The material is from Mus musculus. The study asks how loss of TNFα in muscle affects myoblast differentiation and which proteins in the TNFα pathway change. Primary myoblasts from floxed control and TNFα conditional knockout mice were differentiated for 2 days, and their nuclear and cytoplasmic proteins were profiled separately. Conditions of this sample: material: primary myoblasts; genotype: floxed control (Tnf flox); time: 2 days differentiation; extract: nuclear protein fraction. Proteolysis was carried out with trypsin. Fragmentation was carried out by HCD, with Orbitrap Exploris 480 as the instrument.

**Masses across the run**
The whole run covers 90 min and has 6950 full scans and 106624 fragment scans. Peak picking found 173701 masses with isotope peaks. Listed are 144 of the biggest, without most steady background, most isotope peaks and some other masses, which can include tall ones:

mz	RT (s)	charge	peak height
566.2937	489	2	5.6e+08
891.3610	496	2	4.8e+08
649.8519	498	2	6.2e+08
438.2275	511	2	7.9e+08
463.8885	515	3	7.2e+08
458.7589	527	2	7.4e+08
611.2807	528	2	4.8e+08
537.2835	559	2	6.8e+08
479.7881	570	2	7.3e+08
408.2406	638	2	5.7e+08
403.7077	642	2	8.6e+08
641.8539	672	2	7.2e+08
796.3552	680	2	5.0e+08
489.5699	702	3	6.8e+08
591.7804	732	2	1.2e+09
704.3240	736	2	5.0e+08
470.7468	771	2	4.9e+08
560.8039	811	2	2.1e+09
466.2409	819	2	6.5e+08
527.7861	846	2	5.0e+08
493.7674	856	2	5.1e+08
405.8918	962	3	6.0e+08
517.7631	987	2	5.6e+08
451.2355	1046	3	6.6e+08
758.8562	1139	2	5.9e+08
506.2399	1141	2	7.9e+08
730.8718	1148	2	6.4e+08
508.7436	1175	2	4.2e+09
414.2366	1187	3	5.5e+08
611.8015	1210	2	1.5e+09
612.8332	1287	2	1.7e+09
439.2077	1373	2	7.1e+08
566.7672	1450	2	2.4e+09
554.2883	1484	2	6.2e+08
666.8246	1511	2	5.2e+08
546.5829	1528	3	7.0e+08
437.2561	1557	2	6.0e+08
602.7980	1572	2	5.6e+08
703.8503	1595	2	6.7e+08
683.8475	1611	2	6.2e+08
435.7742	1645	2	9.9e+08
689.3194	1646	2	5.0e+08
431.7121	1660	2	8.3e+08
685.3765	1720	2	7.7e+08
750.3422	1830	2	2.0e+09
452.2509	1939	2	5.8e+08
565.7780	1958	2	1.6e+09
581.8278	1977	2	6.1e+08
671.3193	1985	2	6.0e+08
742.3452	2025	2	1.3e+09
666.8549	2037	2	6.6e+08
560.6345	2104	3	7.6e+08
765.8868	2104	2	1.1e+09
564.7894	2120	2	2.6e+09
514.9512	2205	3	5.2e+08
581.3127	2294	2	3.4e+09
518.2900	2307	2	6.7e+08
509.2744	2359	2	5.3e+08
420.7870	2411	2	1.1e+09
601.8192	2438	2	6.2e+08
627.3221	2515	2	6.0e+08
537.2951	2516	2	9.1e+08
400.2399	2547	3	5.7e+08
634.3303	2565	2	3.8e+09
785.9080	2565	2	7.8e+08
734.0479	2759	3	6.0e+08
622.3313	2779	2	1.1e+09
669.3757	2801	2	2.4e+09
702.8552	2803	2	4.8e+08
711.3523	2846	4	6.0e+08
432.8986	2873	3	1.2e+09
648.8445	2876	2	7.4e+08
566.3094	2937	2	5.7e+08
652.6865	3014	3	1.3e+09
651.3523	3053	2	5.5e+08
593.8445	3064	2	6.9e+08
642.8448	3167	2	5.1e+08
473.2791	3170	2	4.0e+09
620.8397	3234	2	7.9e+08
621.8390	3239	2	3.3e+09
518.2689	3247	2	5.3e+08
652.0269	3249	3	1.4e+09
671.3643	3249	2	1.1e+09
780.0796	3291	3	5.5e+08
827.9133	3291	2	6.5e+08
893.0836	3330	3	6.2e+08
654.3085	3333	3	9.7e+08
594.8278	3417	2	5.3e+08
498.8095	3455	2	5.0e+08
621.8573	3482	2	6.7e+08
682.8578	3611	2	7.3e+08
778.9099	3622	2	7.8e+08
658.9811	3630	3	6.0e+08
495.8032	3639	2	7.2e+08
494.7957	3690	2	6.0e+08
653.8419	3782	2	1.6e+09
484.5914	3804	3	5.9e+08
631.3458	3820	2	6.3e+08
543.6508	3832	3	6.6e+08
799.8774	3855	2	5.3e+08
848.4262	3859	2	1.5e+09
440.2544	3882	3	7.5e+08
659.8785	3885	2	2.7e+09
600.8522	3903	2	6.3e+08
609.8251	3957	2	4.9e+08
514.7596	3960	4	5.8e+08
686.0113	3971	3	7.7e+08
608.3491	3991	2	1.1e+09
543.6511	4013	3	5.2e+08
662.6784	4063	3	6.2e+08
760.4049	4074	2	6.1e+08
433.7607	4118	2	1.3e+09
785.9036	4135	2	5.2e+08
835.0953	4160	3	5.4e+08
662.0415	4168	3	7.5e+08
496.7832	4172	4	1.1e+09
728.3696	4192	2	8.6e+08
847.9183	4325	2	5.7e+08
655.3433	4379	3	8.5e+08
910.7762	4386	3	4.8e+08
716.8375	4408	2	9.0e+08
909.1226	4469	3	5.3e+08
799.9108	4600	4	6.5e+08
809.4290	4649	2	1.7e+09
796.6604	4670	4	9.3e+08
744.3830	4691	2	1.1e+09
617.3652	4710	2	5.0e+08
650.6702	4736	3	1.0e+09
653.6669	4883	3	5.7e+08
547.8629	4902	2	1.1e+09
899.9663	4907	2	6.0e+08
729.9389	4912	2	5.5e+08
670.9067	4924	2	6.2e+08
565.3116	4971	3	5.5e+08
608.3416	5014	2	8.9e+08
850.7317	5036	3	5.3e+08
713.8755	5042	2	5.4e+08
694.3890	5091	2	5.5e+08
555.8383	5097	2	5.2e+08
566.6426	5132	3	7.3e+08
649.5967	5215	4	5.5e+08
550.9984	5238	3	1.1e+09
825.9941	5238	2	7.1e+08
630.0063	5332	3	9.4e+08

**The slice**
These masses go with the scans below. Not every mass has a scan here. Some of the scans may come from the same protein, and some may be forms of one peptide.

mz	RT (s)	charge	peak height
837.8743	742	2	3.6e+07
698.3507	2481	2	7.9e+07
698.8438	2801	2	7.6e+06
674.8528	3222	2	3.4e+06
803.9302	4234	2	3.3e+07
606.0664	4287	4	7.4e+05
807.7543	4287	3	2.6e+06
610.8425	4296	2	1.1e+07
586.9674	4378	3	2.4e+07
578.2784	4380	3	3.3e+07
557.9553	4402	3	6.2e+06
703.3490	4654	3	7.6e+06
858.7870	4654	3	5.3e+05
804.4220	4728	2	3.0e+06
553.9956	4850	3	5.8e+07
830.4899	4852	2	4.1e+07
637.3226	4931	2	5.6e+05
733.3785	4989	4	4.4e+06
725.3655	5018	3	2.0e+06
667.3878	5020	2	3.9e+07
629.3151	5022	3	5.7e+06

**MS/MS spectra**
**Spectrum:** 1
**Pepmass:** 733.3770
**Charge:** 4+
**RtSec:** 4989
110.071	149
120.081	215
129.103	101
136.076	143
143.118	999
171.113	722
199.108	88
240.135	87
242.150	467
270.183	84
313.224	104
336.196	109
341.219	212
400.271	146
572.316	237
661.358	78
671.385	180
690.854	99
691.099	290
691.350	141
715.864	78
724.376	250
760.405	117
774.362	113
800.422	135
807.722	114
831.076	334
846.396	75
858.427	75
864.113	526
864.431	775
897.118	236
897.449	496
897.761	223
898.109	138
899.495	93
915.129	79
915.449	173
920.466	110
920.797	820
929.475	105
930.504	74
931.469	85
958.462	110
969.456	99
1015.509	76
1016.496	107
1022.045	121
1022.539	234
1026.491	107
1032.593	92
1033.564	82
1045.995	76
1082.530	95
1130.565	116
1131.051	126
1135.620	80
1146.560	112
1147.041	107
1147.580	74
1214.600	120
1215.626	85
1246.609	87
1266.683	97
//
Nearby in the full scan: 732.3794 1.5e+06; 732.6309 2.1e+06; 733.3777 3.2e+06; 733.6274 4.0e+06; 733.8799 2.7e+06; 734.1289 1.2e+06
Suggested sequence: AVAVVAQQLLSQGEHYWEVEVGDKPR plus a sodium ion in place of a proton (+21.982 Da), site not determined (probable, 90%)
Protein: Tripartite motif-containing protein 72 (Trim72, Q1XH17)
Labelled peaks:
110.07 → H immonium
136.08 → Y immonium
143.12 → a2
171.11 → b2
242.15 → b3
270.18 → VAV internal
313.22 → a4
336.20 → y6^2+
341.22 → b4
400.27 → y3
572.32 → y5
671.39 → y6
690.85 → y24^4+
691.10 → y24^4+ isotope
691.35 → y24^4+ 2nd isotope
800.42 → y7
831.08 → y21^3+
897.12 → y23^3+
897.45 → y23^3+ isotope
899.50 → y8
920.80 → y24^3+
969.46 → y16^2+
1016.50 → b18^2+
1082.53 → y18^2+
1130.57 → b20^2+
1146.56 → y19^2+
1214.60 → y10

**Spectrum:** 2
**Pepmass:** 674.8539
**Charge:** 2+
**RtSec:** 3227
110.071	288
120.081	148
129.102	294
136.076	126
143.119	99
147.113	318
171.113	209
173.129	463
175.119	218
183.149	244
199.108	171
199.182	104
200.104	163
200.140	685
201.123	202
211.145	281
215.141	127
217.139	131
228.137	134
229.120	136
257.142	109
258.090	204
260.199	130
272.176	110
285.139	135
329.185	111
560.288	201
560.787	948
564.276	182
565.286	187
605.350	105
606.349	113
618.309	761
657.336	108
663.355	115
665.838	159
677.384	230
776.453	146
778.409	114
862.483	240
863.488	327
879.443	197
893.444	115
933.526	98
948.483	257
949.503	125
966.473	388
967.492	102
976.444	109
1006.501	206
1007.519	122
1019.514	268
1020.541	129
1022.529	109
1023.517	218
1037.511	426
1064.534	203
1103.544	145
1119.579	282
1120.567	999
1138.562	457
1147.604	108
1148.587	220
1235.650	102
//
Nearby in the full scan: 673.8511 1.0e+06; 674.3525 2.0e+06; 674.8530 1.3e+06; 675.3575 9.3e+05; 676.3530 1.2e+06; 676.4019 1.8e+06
Suggested sequence: LPTASTC[Carbamidomethyl]MNLLK (confident, 99%)
Protein: Ubiquitin-protein ligase E3C (Ube3c, Q80U95)
Labelled peaks:
129.10 → y1-H2O
147.11 → y1
183.15 → a2
211.15 → b2
260.20 → y2
618.31 → y11^2+
665.84 → prec-H2O^2+
879.44 → y7
966.47 → y8
1037.51 → y9
1138.56 → y10

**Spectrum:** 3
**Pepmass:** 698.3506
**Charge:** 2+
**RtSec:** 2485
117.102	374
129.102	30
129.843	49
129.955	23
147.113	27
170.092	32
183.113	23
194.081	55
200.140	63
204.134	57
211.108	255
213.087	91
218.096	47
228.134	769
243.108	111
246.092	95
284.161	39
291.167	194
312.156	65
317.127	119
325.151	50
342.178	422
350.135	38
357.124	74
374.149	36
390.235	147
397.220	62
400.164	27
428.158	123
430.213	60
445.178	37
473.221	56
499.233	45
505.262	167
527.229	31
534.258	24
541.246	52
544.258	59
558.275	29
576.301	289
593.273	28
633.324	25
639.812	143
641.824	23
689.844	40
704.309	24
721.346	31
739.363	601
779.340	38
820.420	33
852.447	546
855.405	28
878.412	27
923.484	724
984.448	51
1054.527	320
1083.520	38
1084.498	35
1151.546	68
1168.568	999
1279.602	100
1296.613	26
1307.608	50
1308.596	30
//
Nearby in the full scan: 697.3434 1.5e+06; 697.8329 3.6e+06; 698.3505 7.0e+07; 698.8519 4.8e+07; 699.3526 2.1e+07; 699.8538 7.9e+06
Suggested sequence: VQNMALYADVSGK (confident, 99%)
Protein: Translocon-associated protein subunit delta (Ssr4, Q62186)
Labelled peaks:
129.10 → y1-H2O
147.11 → y1
200.14 → a2
204.13 → y2
211.11 → b2-NH3
218.10 → NM-CO internal
228.13 → b2
243.11 → QN internal
246.09 → NM internal
291.17 → y3
317.13 → NMA internal
325.15 → b3-NH3
342.18 → b3
350.14 → YAD internal
374.15 → QNM internal
390.24 → y4
430.21 → NMAL internal
473.22 → b4
505.26 → y5
527.23 → b5-NH3
544.26 → b5
576.30 → y6
639.81 → y12-H2O^2+
689.84 → prec-NH3^2+
721.35 → y7-H2O
739.36 → y7
852.45 → y8
923.48 → y9
1054.53 → y10
1151.55 → y11-NH3
1168.57 → y11
1279.60 → y12-NH3

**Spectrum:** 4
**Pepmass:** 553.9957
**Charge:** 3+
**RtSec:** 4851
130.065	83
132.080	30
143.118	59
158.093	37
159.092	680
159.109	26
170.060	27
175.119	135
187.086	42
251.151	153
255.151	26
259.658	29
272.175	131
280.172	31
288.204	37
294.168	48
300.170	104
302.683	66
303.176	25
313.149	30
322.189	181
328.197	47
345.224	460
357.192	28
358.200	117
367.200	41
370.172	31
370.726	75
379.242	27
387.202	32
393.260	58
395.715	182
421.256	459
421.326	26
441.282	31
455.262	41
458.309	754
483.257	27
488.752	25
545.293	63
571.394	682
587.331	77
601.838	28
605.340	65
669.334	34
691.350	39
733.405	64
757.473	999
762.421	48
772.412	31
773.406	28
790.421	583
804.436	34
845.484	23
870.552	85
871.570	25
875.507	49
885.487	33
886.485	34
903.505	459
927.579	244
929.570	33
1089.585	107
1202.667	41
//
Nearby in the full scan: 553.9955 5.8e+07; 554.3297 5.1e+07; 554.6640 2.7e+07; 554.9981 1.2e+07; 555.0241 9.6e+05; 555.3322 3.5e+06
Suggested sequence: LHAVPSQGLWLLGLR (confident, 99%)
Protein: Tripartite motif-containing protein 72 (Trim72, Q1XH17)
Labelled peaks:
158.09 → y1-NH3
159.09 → W immonium
175.12 → y1
251.15 → b2
259.66 → b5^2+
272.18 → LW-CO internal
288.20 → y2
294.17 → b6-H2O^2+
300.17 → LW internal
303.18 → b6^2+
313.15 → PSQ internal
322.19 → b3
328.20 → y3-NH3
345.22 → y3
357.19 → GLW internal
358.20 → b7-H2O^2+
367.20 → b7^2+
370.17 → PSQG internal
370.73 → y6-NH3^2+
379.24 → y6^2+
387.20 → b8-NH3^2+
393.26 → a4
395.72 → b8^2+
421.26 → b4
441.28 → y4-NH3
458.31 → y4
483.26 → PSQGL internal
545.29 → b10^2+
571.39 → y5
587.33 → b6-H2O
601.84 → b11^2+
605.34 → b6
669.33 → PSQGLW internal
733.41 → b7
757.47 → y6
772.41 → b8-H2O
790.42 → b8
870.55 → y7
875.51 → a9
885.49 → b9-H2O
886.49 → b9-NH3
903.51 → b9
927.58 → y8
1089.59 → b10
1202.67 → b11

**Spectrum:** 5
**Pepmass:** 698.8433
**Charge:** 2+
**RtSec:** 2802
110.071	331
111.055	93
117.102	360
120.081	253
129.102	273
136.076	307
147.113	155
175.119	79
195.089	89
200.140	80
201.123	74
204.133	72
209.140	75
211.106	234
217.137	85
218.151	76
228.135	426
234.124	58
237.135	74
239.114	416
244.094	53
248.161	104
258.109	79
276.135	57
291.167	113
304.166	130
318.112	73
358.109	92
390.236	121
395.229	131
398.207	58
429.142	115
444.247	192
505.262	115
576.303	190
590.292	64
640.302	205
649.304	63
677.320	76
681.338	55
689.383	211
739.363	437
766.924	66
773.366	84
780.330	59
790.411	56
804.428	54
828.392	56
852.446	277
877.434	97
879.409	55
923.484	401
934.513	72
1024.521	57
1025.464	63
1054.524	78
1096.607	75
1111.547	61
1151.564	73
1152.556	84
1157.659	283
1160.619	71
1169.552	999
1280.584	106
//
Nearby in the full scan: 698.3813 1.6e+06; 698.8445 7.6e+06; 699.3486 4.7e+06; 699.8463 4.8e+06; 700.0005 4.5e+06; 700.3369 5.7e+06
Relative to scan 3, the neutral mass is about 0.99 Da heavier. The peaks in common include that scan's y3, y4, y5, y6, y7, y8, y9 and y10. Shifted by that mass: that scan's y11 to 1169.55.
Suggested sequence: VQN[Deamidated]MALYADVSGK (confident, 99%)
Protein: Translocon-associated protein subunit delta (Ssr4, Q62186)
Labelled peaks:
129.10 → y1-H2O
136.08 → Y immonium
147.11 → y1
200.14 → a2
204.13 → y2
211.11 → b2-NH3
228.14 → b2
244.09 → QN[Deamidated] internal
291.17 → y3
318.11 → N[Deamidated]MA internal
390.24 → y4
505.26 → y5
576.30 → y6
649.30 → y12^2+
739.36 → y7
852.45 → y8
923.48 → y9
1054.52 → y10
1169.55 → y11
1280.58 → y12-NH3

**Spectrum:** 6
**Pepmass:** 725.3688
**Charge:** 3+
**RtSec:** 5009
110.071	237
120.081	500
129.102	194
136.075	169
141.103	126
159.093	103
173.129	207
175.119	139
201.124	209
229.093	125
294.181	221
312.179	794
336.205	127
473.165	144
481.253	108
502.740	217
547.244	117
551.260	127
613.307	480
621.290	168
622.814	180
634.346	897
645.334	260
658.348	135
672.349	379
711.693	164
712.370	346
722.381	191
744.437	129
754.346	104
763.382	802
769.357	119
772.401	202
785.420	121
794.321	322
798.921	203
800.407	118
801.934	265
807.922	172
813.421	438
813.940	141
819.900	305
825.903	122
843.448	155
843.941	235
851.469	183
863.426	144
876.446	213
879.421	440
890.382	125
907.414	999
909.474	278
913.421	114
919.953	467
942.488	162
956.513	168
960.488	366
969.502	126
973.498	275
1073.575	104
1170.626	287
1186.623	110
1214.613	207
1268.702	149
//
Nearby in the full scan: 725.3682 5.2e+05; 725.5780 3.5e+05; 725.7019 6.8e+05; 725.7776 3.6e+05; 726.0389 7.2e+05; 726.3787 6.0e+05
Suggested sequence: unidentified

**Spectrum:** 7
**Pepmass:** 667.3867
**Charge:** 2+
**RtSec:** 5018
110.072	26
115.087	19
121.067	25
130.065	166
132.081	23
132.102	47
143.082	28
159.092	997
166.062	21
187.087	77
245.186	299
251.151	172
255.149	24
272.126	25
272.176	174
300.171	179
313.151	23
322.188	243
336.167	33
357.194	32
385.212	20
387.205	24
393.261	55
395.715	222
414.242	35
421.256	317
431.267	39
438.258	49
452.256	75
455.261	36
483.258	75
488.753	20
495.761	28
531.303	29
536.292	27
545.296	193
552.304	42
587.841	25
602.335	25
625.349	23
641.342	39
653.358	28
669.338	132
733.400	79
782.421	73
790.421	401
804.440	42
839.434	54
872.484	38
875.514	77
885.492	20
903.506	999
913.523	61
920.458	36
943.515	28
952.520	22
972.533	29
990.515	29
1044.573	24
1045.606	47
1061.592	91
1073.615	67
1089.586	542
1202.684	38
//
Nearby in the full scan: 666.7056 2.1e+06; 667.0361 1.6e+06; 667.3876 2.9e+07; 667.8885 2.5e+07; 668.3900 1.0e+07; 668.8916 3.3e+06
Against scan 4, the neutral mass is about 326.21 Da lighter. Recurring here: scan 4's b3, b4, b7, b8, b8^2+, b9, b10 and b10^2+. Moved by the same mass: scan 4's y4 to 132.10 (y1 here), y5 to 245.19 (y2 here), y6 to 431.27 (y3 here).
Suggested sequence: LHAVPSQGLWLL (confident, 99%)
Protein: Tripartite motif-containing protein 72 (Trim72, Q1XH17)
Labelled peaks:
110.07 → H immonium
132.10 → y1
159.09 → W immonium
245.19 → y2
251.15 → b2
272.18 → LW-CO internal
300.17 → LW internal
313.15 → PSQ internal
322.19 → b3
357.19 → GLW internal
387.21 → b8-NH3^2+
393.26 → a4
395.72 → b8^2+
421.26 → b4
431.27 → y3
452.26 → b9^2+
483.26 → PSQGL internal
536.29 → b10-H2O^2+
545.30 → b10^2+
602.34 → y11-NH3^2+
669.34 → PSQGLW internal
733.40 → b7
790.42 → b8
875.51 → a9
885.49 → b9-H2O
903.51 → b9
913.52 → y8
1061.59 → a10
1089.59 → b10

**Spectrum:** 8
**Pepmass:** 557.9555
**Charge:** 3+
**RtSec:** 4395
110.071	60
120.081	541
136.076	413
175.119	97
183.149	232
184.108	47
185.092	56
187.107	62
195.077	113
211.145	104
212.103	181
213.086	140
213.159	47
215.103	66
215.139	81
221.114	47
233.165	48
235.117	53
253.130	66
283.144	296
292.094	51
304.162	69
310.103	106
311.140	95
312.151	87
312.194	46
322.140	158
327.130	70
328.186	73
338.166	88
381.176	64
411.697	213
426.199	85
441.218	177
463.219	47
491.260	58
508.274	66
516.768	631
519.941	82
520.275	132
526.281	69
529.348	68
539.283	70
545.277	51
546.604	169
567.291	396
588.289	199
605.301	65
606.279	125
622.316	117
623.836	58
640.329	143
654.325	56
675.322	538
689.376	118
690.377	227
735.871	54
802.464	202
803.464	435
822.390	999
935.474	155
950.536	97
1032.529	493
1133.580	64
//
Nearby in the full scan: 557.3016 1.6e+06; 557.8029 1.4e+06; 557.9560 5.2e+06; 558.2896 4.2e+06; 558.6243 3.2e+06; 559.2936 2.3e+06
Suggested sequence: NPDVLTPIFSFHER (confident, 99%)
Protein: Tripartite motif-containing protein 72 (Trim72, Q1XH17)
Labelled peaks:
110.07 → H immonium
120.08 → F immonium
175.12 → y1
183.15 → PI-CO internal
184.11 → a2
185.09 → PD-CO internal
187.11 → DV-CO internal
195.08 → b2-NH3
211.15 → PI internal
212.10 → b2
213.09 → PD internal
213.16 → VL internal
215.10 → DV internal
215.14 → LT internal
221.11 → y3^2+
304.16 → y2
310.10 → b3-NH3
312.19 → LTP internal
327.13 → b3
328.19 → DVL internal
338.17 → y5^2+
411.70 → y6^2+
426.20 → b4
441.22 → y3
516.77 → y8^2+
519.94 → y13^3+
520.28 → y13^3+ isotope
539.28 → b5
567.29 → y9^2+
588.29 → y4
622.32 → b6-H2O
623.84 → y10^2+
640.33 → b6
675.32 → y5
822.39 → y6
935.47 → y7
1032.53 → y8
1133.58 → y9

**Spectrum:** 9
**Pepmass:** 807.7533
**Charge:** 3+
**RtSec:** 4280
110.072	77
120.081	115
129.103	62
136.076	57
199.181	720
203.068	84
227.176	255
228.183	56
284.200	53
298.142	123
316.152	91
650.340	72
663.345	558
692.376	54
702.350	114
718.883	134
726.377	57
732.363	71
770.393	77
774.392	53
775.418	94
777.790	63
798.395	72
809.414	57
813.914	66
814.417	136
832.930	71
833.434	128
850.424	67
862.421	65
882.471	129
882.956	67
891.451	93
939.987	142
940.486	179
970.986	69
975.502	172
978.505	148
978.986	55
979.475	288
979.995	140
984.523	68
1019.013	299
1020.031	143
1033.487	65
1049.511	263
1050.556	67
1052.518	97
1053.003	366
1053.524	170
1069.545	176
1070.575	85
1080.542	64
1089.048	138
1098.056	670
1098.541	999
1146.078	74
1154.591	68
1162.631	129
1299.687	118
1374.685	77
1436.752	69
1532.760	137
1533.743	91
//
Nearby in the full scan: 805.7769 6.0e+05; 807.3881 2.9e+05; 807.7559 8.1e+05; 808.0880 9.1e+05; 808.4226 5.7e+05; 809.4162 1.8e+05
Suggested sequence: LLGTSADVDIHHLASLDPEVYR (confident, 99%)
Protein: Ubiquitin-protein ligase E3C (Ube3c, Q80U95)
Labelled peaks:
110.07 → H immonium
136.08 → Y immonium
199.18 → a2
227.18 → b2
284.20 → b3
298.14 → SLD-H2O internal
316.15 → SLD internal
650.34 → y11^2+
663.35 → y5
718.88 → y12^2+
775.42 → y13^2+
832.93 → y14^2+
833.43 → y14^2+ isotope
882.47 → y15^2+
891.45 → y7
939.99 → y16^2+
940.49 → y16^2+ isotope
975.50 → y17^2+
978.51 → y8
1019.01 → y18^2+
1049.51 → y9
1069.55 → y19^2+
1089.05 → y20-H2O^2+
1098.06 → y20^2+
1146.08 → y21-NH3^2+
1154.59 → y21^2+
1162.63 → y10
1299.69 → y11
1436.75 → y12
1532.76 → y13-NH3

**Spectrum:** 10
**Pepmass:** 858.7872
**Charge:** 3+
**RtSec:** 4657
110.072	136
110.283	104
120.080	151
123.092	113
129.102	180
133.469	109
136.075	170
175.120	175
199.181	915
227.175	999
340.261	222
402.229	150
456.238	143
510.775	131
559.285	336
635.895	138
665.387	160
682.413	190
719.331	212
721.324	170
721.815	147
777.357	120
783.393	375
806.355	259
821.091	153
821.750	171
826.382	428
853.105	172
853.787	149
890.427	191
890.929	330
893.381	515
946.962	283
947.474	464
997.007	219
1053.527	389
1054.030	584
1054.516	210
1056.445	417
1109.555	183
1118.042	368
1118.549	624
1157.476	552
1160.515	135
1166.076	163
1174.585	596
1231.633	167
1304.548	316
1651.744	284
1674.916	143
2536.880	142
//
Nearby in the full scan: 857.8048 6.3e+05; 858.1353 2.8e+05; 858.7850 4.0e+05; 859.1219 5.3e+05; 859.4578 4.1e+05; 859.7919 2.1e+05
Suggested sequence: ILLENVLKPLHFTYSSC[Carbamidomethyl]PEASR (confident, 99%)
Protein: Ubiquitin-protein ligase E3C (Ube3c, Q80U95)
Labelled peaks:
110.07 → H immonium
120.08 → F immonium
136.08 → Y immonium
175.12 → y1
199.18 → a2
227.18 → b2
340.26 → b3
559.29 → y5
635.90 → b11^2+
665.39 → b6-NH3
682.41 → b6
721.32 → y12^2+
783.39 → y20^3+
806.36 → y7
821.09 → y21^3+
826.38 → y14^2+
853.11 → prec-NH3^3+
890.43 → y15^2+
890.93 → y15^2+ isotope
893.38 → y8
946.96 → y16^2+
1053.53 → y18^2+
1054.03 → y18^2+ isotope
1056.45 → y9
1109.56 → y19-NH3^2+
1118.04 → y19^2+
1118.55 → y19^2+ isotope
1157.48 → y10
1166.08 → y20-NH3^2+
1174.59 → y20^2+
1304.55 → y11
1651.74 → y14

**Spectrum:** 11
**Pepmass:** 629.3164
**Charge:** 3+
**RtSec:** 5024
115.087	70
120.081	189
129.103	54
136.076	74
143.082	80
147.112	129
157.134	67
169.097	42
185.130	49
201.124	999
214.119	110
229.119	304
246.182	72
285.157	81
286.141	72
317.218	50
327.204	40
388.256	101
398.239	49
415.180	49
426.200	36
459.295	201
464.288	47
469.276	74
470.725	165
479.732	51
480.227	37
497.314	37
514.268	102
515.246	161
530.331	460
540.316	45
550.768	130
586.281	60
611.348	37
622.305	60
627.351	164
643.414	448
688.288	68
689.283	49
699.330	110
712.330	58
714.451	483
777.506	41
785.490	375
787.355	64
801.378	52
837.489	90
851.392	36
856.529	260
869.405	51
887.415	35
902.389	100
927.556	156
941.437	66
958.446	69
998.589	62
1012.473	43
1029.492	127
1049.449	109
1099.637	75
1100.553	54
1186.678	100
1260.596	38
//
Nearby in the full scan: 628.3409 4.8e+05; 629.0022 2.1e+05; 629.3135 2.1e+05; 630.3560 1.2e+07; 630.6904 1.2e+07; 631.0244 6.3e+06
Suggested sequence: LPGPVYPIFDVCWHDK (probable, 90%)
Protein: Tripartite motif-containing protein 72 (Trim72, Q1XH17)
Labelled peaks:
120.08 → F immonium
129.10 → y1-H2O
136.08 → Y immonium
147.11 → y1
464.29 → b5
627.35 → b6
688.29 → y5
787.36 → y6
801.38 → y13-NH3^2+
837.49 → b8
902.39 → y7
1049.45 → y8

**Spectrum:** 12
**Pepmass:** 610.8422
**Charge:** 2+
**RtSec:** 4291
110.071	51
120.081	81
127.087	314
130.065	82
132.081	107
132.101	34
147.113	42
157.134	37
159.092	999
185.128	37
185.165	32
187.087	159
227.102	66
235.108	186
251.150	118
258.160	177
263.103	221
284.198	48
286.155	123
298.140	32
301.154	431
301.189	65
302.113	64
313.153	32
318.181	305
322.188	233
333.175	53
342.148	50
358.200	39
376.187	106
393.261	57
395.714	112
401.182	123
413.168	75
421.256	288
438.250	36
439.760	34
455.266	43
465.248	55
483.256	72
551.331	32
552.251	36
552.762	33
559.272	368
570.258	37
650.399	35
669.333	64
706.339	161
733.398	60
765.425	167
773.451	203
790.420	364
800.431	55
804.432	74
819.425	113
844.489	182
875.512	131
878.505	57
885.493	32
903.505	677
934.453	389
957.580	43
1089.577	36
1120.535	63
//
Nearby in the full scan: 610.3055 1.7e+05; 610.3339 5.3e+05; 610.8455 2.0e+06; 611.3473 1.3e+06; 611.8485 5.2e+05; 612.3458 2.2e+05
Relative to scan 7, this peptide measures about 113.09 Da lighter. Recurring here: scan 7's b3, b4, b7, b8, b8^2+, b9, b10 and y1. Moved by the same mass: that scan's y3 to 318.18 (y2 here), y8 to 800.43 (y7 here).
Suggested sequence: LHAVPSQGLWL (confident, 99%)
Protein: Tripartite motif-containing protein 72 (Trim72, Q1XH17)
Labelled peaks:
110.07 → H immonium
132.10 → y1
159.09 → W immonium
251.15 → b2
313.15 → PSQ internal
318.18 → y2
322.19 → b3
358.20 → b7-H2O^2+
393.26 → a4
395.71 → b8^2+
421.26 → b4
483.26 → PSQGL internal
669.33 → PSQGLW internal
733.40 → b7
790.42 → b8
800.43 → y7
875.51 → a9
885.49 → b9-H2O
903.51 → b9
1089.58 → b10

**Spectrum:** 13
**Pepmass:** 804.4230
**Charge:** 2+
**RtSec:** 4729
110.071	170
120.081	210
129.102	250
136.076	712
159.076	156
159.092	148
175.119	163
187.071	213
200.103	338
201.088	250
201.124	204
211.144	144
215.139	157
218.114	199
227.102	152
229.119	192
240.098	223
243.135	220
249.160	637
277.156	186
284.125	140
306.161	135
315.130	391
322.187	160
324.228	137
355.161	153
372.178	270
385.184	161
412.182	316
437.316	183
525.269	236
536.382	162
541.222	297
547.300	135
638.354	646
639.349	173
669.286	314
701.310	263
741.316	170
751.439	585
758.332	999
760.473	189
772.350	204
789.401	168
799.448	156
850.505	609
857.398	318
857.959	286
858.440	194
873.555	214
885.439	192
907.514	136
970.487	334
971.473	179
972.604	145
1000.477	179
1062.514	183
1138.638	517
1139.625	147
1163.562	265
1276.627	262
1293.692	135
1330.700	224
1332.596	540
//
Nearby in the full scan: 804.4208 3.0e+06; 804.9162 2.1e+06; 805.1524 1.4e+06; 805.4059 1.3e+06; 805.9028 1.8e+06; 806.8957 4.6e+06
Suggested sequence: N[Deamidated]AQPLLLVGPEQEQA (probable, 95%)
Protein: Tripartite motif-containing protein 72 (Trim72, Q1XH17)
Labelled peaks:
159.08 → a2
187.07 → b2
200.10 → y2-H2O
201.09 → y2-NH3
218.11 → y2
284.13 → GPE internal
315.13 → b3
324.23 → PLL internal
355.16 → PEQ internal
412.18 → b4
437.32 → PLLL internal
525.27 → b5
536.38 → PLLLV internal
638.35 → b6
701.31 → y6
741.32 → y7-NH3
751.44 → b7
758.33 → y7
850.51 → b8
857.40 → y8
907.51 → b9
970.49 → y9
1293.69 → y12

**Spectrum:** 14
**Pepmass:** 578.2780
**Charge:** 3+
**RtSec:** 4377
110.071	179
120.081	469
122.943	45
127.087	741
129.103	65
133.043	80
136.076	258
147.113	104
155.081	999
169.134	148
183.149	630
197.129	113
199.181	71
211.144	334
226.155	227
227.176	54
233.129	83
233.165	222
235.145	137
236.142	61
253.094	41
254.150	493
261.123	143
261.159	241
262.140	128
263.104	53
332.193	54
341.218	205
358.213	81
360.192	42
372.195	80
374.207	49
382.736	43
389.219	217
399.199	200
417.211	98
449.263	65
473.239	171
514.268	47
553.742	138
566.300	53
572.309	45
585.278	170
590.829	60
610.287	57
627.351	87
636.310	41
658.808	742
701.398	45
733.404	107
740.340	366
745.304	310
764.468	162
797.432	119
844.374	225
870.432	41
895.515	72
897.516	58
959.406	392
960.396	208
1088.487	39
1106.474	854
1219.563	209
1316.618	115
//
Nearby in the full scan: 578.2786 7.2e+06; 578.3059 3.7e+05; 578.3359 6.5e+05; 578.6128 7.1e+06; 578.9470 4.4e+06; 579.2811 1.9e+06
Suggested sequence: GPVYPIFDVC[Carbamidomethyl]WHDK (confident, 99%)
Protein: Tripartite motif-containing protein 72 (Trim72, Q1XH17)
Labelled peaks:
110.07 → H immonium
120.08 → F immonium
127.09 → a2
129.10 → y1-H2O
133.04 → C(cam) immonium
136.08 → Y immonium
147.11 → y1
155.08 → b2
169.13 → PV-CO internal
183.15 → PI-CO internal
197.13 → PV internal
211.14 → PI internal
226.16 → a3
233.13 → YP-CO internal
233.17 → IF-CO internal
236.14 → b3-H2O
253.09 → HD internal
254.15 → b3
261.12 → YP internal
261.16 → IF internal
262.14 → y2
263.10 → FD internal
358.21 → PIF internal
360.19 → PVY internal
374.21 → YPI internal
389.22 → a4
399.20 → y3
417.21 → b4
473.24 → PIFD internal
514.27 → b5
553.74 → y8^2+
572.31 → PIFDV internal
585.28 → y4
610.29 → y9^2+
627.35 → b6
658.81 → y10^2+
740.34 → y11^2+
745.30 → y5
844.37 → y6
959.41 → y7
1106.47 → y8
1219.56 → y9
1316.62 → y10

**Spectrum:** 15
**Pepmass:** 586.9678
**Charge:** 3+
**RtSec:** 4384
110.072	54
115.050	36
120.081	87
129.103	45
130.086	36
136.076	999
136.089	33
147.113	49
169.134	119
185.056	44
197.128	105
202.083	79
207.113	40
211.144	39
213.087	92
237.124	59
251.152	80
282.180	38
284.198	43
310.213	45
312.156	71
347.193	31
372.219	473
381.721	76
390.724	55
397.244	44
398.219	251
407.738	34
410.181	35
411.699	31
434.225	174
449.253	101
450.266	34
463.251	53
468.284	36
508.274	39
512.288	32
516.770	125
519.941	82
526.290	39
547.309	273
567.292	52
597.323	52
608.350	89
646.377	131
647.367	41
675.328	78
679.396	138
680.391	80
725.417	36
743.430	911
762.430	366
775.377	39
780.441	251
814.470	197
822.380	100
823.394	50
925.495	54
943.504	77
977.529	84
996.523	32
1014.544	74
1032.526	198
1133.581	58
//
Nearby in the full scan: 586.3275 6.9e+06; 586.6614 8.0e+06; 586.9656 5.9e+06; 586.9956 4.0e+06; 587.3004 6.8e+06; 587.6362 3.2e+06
Compared with scan 8, the neutral mass is about 87.04 Da heavier. The peaks in common include that scan's y5, y6, y6^2+, y8, y8^2+, y9, y9^2+ and y13^3+.
Suggested sequence: SNPDVLTPIFSFHER (possible, 60%)
Protein: Tripartite motif-containing protein 72 (Trim72, Q1XH17), if the peptide is right
Labelled peaks:
110.07 → H immonium
120.08 → F immonium
185.06 → b2-NH3
202.08 → b2
411.70 → y6^2+
516.77 → y8^2+
519.94 → y13^3+
567.29 → y9^2+
675.33 → y5
822.38 → y6
1032.53 → y8
1133.58 → y9

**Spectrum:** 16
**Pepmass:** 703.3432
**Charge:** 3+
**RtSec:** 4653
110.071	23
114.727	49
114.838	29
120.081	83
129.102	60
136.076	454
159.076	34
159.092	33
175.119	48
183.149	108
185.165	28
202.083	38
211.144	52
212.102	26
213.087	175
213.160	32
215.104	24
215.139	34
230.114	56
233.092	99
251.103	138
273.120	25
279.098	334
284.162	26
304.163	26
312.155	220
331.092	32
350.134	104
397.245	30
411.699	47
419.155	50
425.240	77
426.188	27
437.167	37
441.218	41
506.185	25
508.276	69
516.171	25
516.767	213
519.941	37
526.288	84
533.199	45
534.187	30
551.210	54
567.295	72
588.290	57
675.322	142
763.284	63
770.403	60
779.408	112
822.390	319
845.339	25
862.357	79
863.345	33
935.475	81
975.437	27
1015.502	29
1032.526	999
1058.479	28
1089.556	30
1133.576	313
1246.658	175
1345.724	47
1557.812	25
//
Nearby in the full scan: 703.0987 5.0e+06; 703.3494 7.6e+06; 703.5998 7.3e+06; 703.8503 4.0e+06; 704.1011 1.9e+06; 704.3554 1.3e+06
Compared with scan 8, this peptide measures about 436.16 Da heavier. The peaks in common include scan 8's y5, y6, y6^2+, y7, y8, y8^2+, y9 and y9^2+. Moved by the same mass: that scan's b3 to 763.28 (b7 here), b4 to 862.36 (b8 here), b5 to 975.44 (b9 here).
Suggested sequence: YDASNPDVLTPIFSFHER (confident, 99%)
Protein: Tripartite motif-containing protein 72 (Trim72, Q1XH17)
Labelled peaks:
110.07 → H immonium
120.08 → F immonium
136.08 → Y immonium
159.08 → AS internal
175.12 → y1
183.15 → PI-CO internal
185.17 → VL-CO internal
202.08 → SN internal
211.14 → PI internal
212.10 → NP internal
213.09 → PD internal
213.16 → VL internal
215.10 → DV internal
215.14 → LT internal
251.10 → a2
273.12 → ASN internal
279.10 → b2
304.16 → y2
312.16 → PDV internal
350.13 → b3
411.70 → y6^2+
419.16 → b4-H2O
425.24 → PDVL internal
437.17 → b4
441.22 → y3
516.77 → y8^2+
526.29 → PDVLT internal
533.20 → b5-H2O
534.19 → b5-NH3
551.21 → b5
567.30 → y9^2+
588.29 → y4
675.32 → y5
763.28 → b7
770.40 → y13-H2O^2+
779.41 → y13^2+
822.39 → y6
845.34 → b8-NH3
862.36 → b8
935.48 → y7
975.44 → b9
1015.50 → y8-NH3
1032.53 → y8
1058.48 → b10-H2O
1133.58 → y9
1246.66 → y10
1345.72 → y11
1557.81 → y13

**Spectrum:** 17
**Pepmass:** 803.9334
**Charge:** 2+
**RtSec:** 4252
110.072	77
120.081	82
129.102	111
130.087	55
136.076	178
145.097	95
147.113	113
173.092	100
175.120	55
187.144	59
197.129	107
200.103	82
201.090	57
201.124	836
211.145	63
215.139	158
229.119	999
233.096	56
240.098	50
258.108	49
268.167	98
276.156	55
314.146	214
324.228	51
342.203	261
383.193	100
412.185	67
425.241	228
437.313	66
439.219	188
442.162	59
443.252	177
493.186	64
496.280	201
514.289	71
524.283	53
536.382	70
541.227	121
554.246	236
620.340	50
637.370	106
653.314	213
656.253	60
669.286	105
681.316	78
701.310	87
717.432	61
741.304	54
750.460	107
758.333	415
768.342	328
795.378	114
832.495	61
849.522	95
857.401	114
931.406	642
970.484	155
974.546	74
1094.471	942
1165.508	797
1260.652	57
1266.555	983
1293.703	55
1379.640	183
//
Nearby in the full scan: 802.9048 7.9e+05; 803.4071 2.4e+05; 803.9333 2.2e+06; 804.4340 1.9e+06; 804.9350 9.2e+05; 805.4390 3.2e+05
Relative to scan 13, the neutral mass is about 0.98 Da lighter. Shared peaks include scan 13's y6, y7, y8, y9 and y12. Moved by the same mass: scan 13's b3 to 314.15, b5 to 524.28, b6 to 637.37, b8 to 849.52.
Suggested sequence: NAQPLLLVGPEQEQA (probable, 90%)
Protein: Tripartite motif-containing protein 72 (Trim72, Q1XH17)
Labelled peaks:
200.10 → y2-H2O
201.09 → y2-NH3
314.15 → b3
524.28 → b5
620.34 → b6-NH3
637.37 → b6
701.31 → y6
741.30 → y7-NH3
758.33 → y7
832.50 → b8-NH3
849.52 → b8
857.40 → y8
970.48 → y9
1293.70 → y12
Apparently also in the isolation window: DLLTAYYDVDYEK, charge 2, m/z 804.38; its peaks: y1 147.11, b2 229.12, y2 276.16, b3 342.20, y3 439.22, b4 443.25, b5 514.29, y4 554.25, y5 653.31, y6 768.34, y7 931.41, y8 1094.47, y9 1165.51, y10 1266.56, y11 1379.64

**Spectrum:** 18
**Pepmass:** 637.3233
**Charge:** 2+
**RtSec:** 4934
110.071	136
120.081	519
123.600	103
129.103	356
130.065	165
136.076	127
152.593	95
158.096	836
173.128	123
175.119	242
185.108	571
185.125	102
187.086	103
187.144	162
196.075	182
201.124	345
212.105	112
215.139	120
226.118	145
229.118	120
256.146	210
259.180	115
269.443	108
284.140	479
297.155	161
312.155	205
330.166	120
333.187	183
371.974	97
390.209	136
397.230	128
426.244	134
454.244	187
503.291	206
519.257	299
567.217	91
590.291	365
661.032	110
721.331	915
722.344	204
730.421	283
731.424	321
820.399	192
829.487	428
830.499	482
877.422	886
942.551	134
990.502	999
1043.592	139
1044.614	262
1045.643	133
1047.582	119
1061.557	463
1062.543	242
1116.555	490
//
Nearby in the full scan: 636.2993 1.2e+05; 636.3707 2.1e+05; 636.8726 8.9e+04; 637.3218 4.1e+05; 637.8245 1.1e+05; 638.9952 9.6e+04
Suggested sequence: [Delta:H(2)C(2)]-WALGVMAADASR (probable, 85%)
Protein: Tripartite motif-containing protein 72 (Trim72, Q1XH17)
Labelled peaks:
175.12 → y1
185.11 → a1
256.15 → a2
284.14 → b2
333.19 → y3
397.23 → b3
454.24 → b4
519.26 → y5
590.29 → y6
721.33 → y7
820.40 → y8
877.42 → y9
990.50 → y10
1061.56 → y11

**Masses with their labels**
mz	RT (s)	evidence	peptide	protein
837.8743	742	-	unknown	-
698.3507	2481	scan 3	VQNMALYADVSGK	Ssr4
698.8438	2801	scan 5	VQN[Deamidated]MALYADVSGK	Ssr4
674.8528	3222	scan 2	LPTASTC[Carbamidomethyl]MNLLK	Ube3c
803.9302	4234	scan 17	NAQPLLLVGPEQEQA	Trim72
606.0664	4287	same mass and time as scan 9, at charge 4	LLGTSADVDIHHLASLDPEVYR	Ube3c
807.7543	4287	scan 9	LLGTSADVDIHHLASLDPEVYR	Ube3c
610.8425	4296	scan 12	LHAVPSQGLWL	Trim72
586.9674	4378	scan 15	SNPDVLTPIFSFHER (uncertain)	Trim72, if the peptide is right
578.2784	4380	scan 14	GPVYPIFDVC[Carbamidomethyl]WHDK	Trim72
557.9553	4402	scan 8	NPDVLTPIFSFHER	Trim72
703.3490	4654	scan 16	YDASNPDVLTPIFSFHER	Trim72
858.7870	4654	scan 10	ILLENVLKPLHFTYSSC[Carbamidomethyl]PEASR	Ube3c
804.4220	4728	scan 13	N[Deamidated]AQPLLLVGPEQEQA	Trim72
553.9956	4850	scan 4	LHAVPSQGLWLLGLR	Trim72
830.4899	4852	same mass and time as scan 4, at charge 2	LHAVPSQGLWLLGLR	Trim72
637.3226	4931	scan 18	[Delta:H(2)C(2)]-WALGVMAADASR	Trim72
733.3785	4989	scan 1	AVAVVAQQLLSQGEHYWEVEVGDKPR and a sodium ion in place of a proton (+21.982 Da), position not fixed by the fragments	Trim72
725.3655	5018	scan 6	unknown	-
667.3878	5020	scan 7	LHAVPSQGLWLL	Trim72
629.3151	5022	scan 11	LPGPVYPIFDVCWHDK	Trim72

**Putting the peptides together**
- Scans 1, 4, 7, 8, 11, 12, 13, 14, 16, 17 and 18: 10 peptides of Tripartite motif-containing protein 72 (Trim72, Q1XH17). These scans cover residues 331-368, 372-386, 427-460 and 463-477 of its 477 residues. Scan 15 may belong here too.
- Scans 2, 9 and 10: 3 peptides of Ubiquitin-protein ligase E3C (Ube3c, Q80U95). These scans cover residues 236-257, 847-868 and 1045-1056 of its 1083 residues.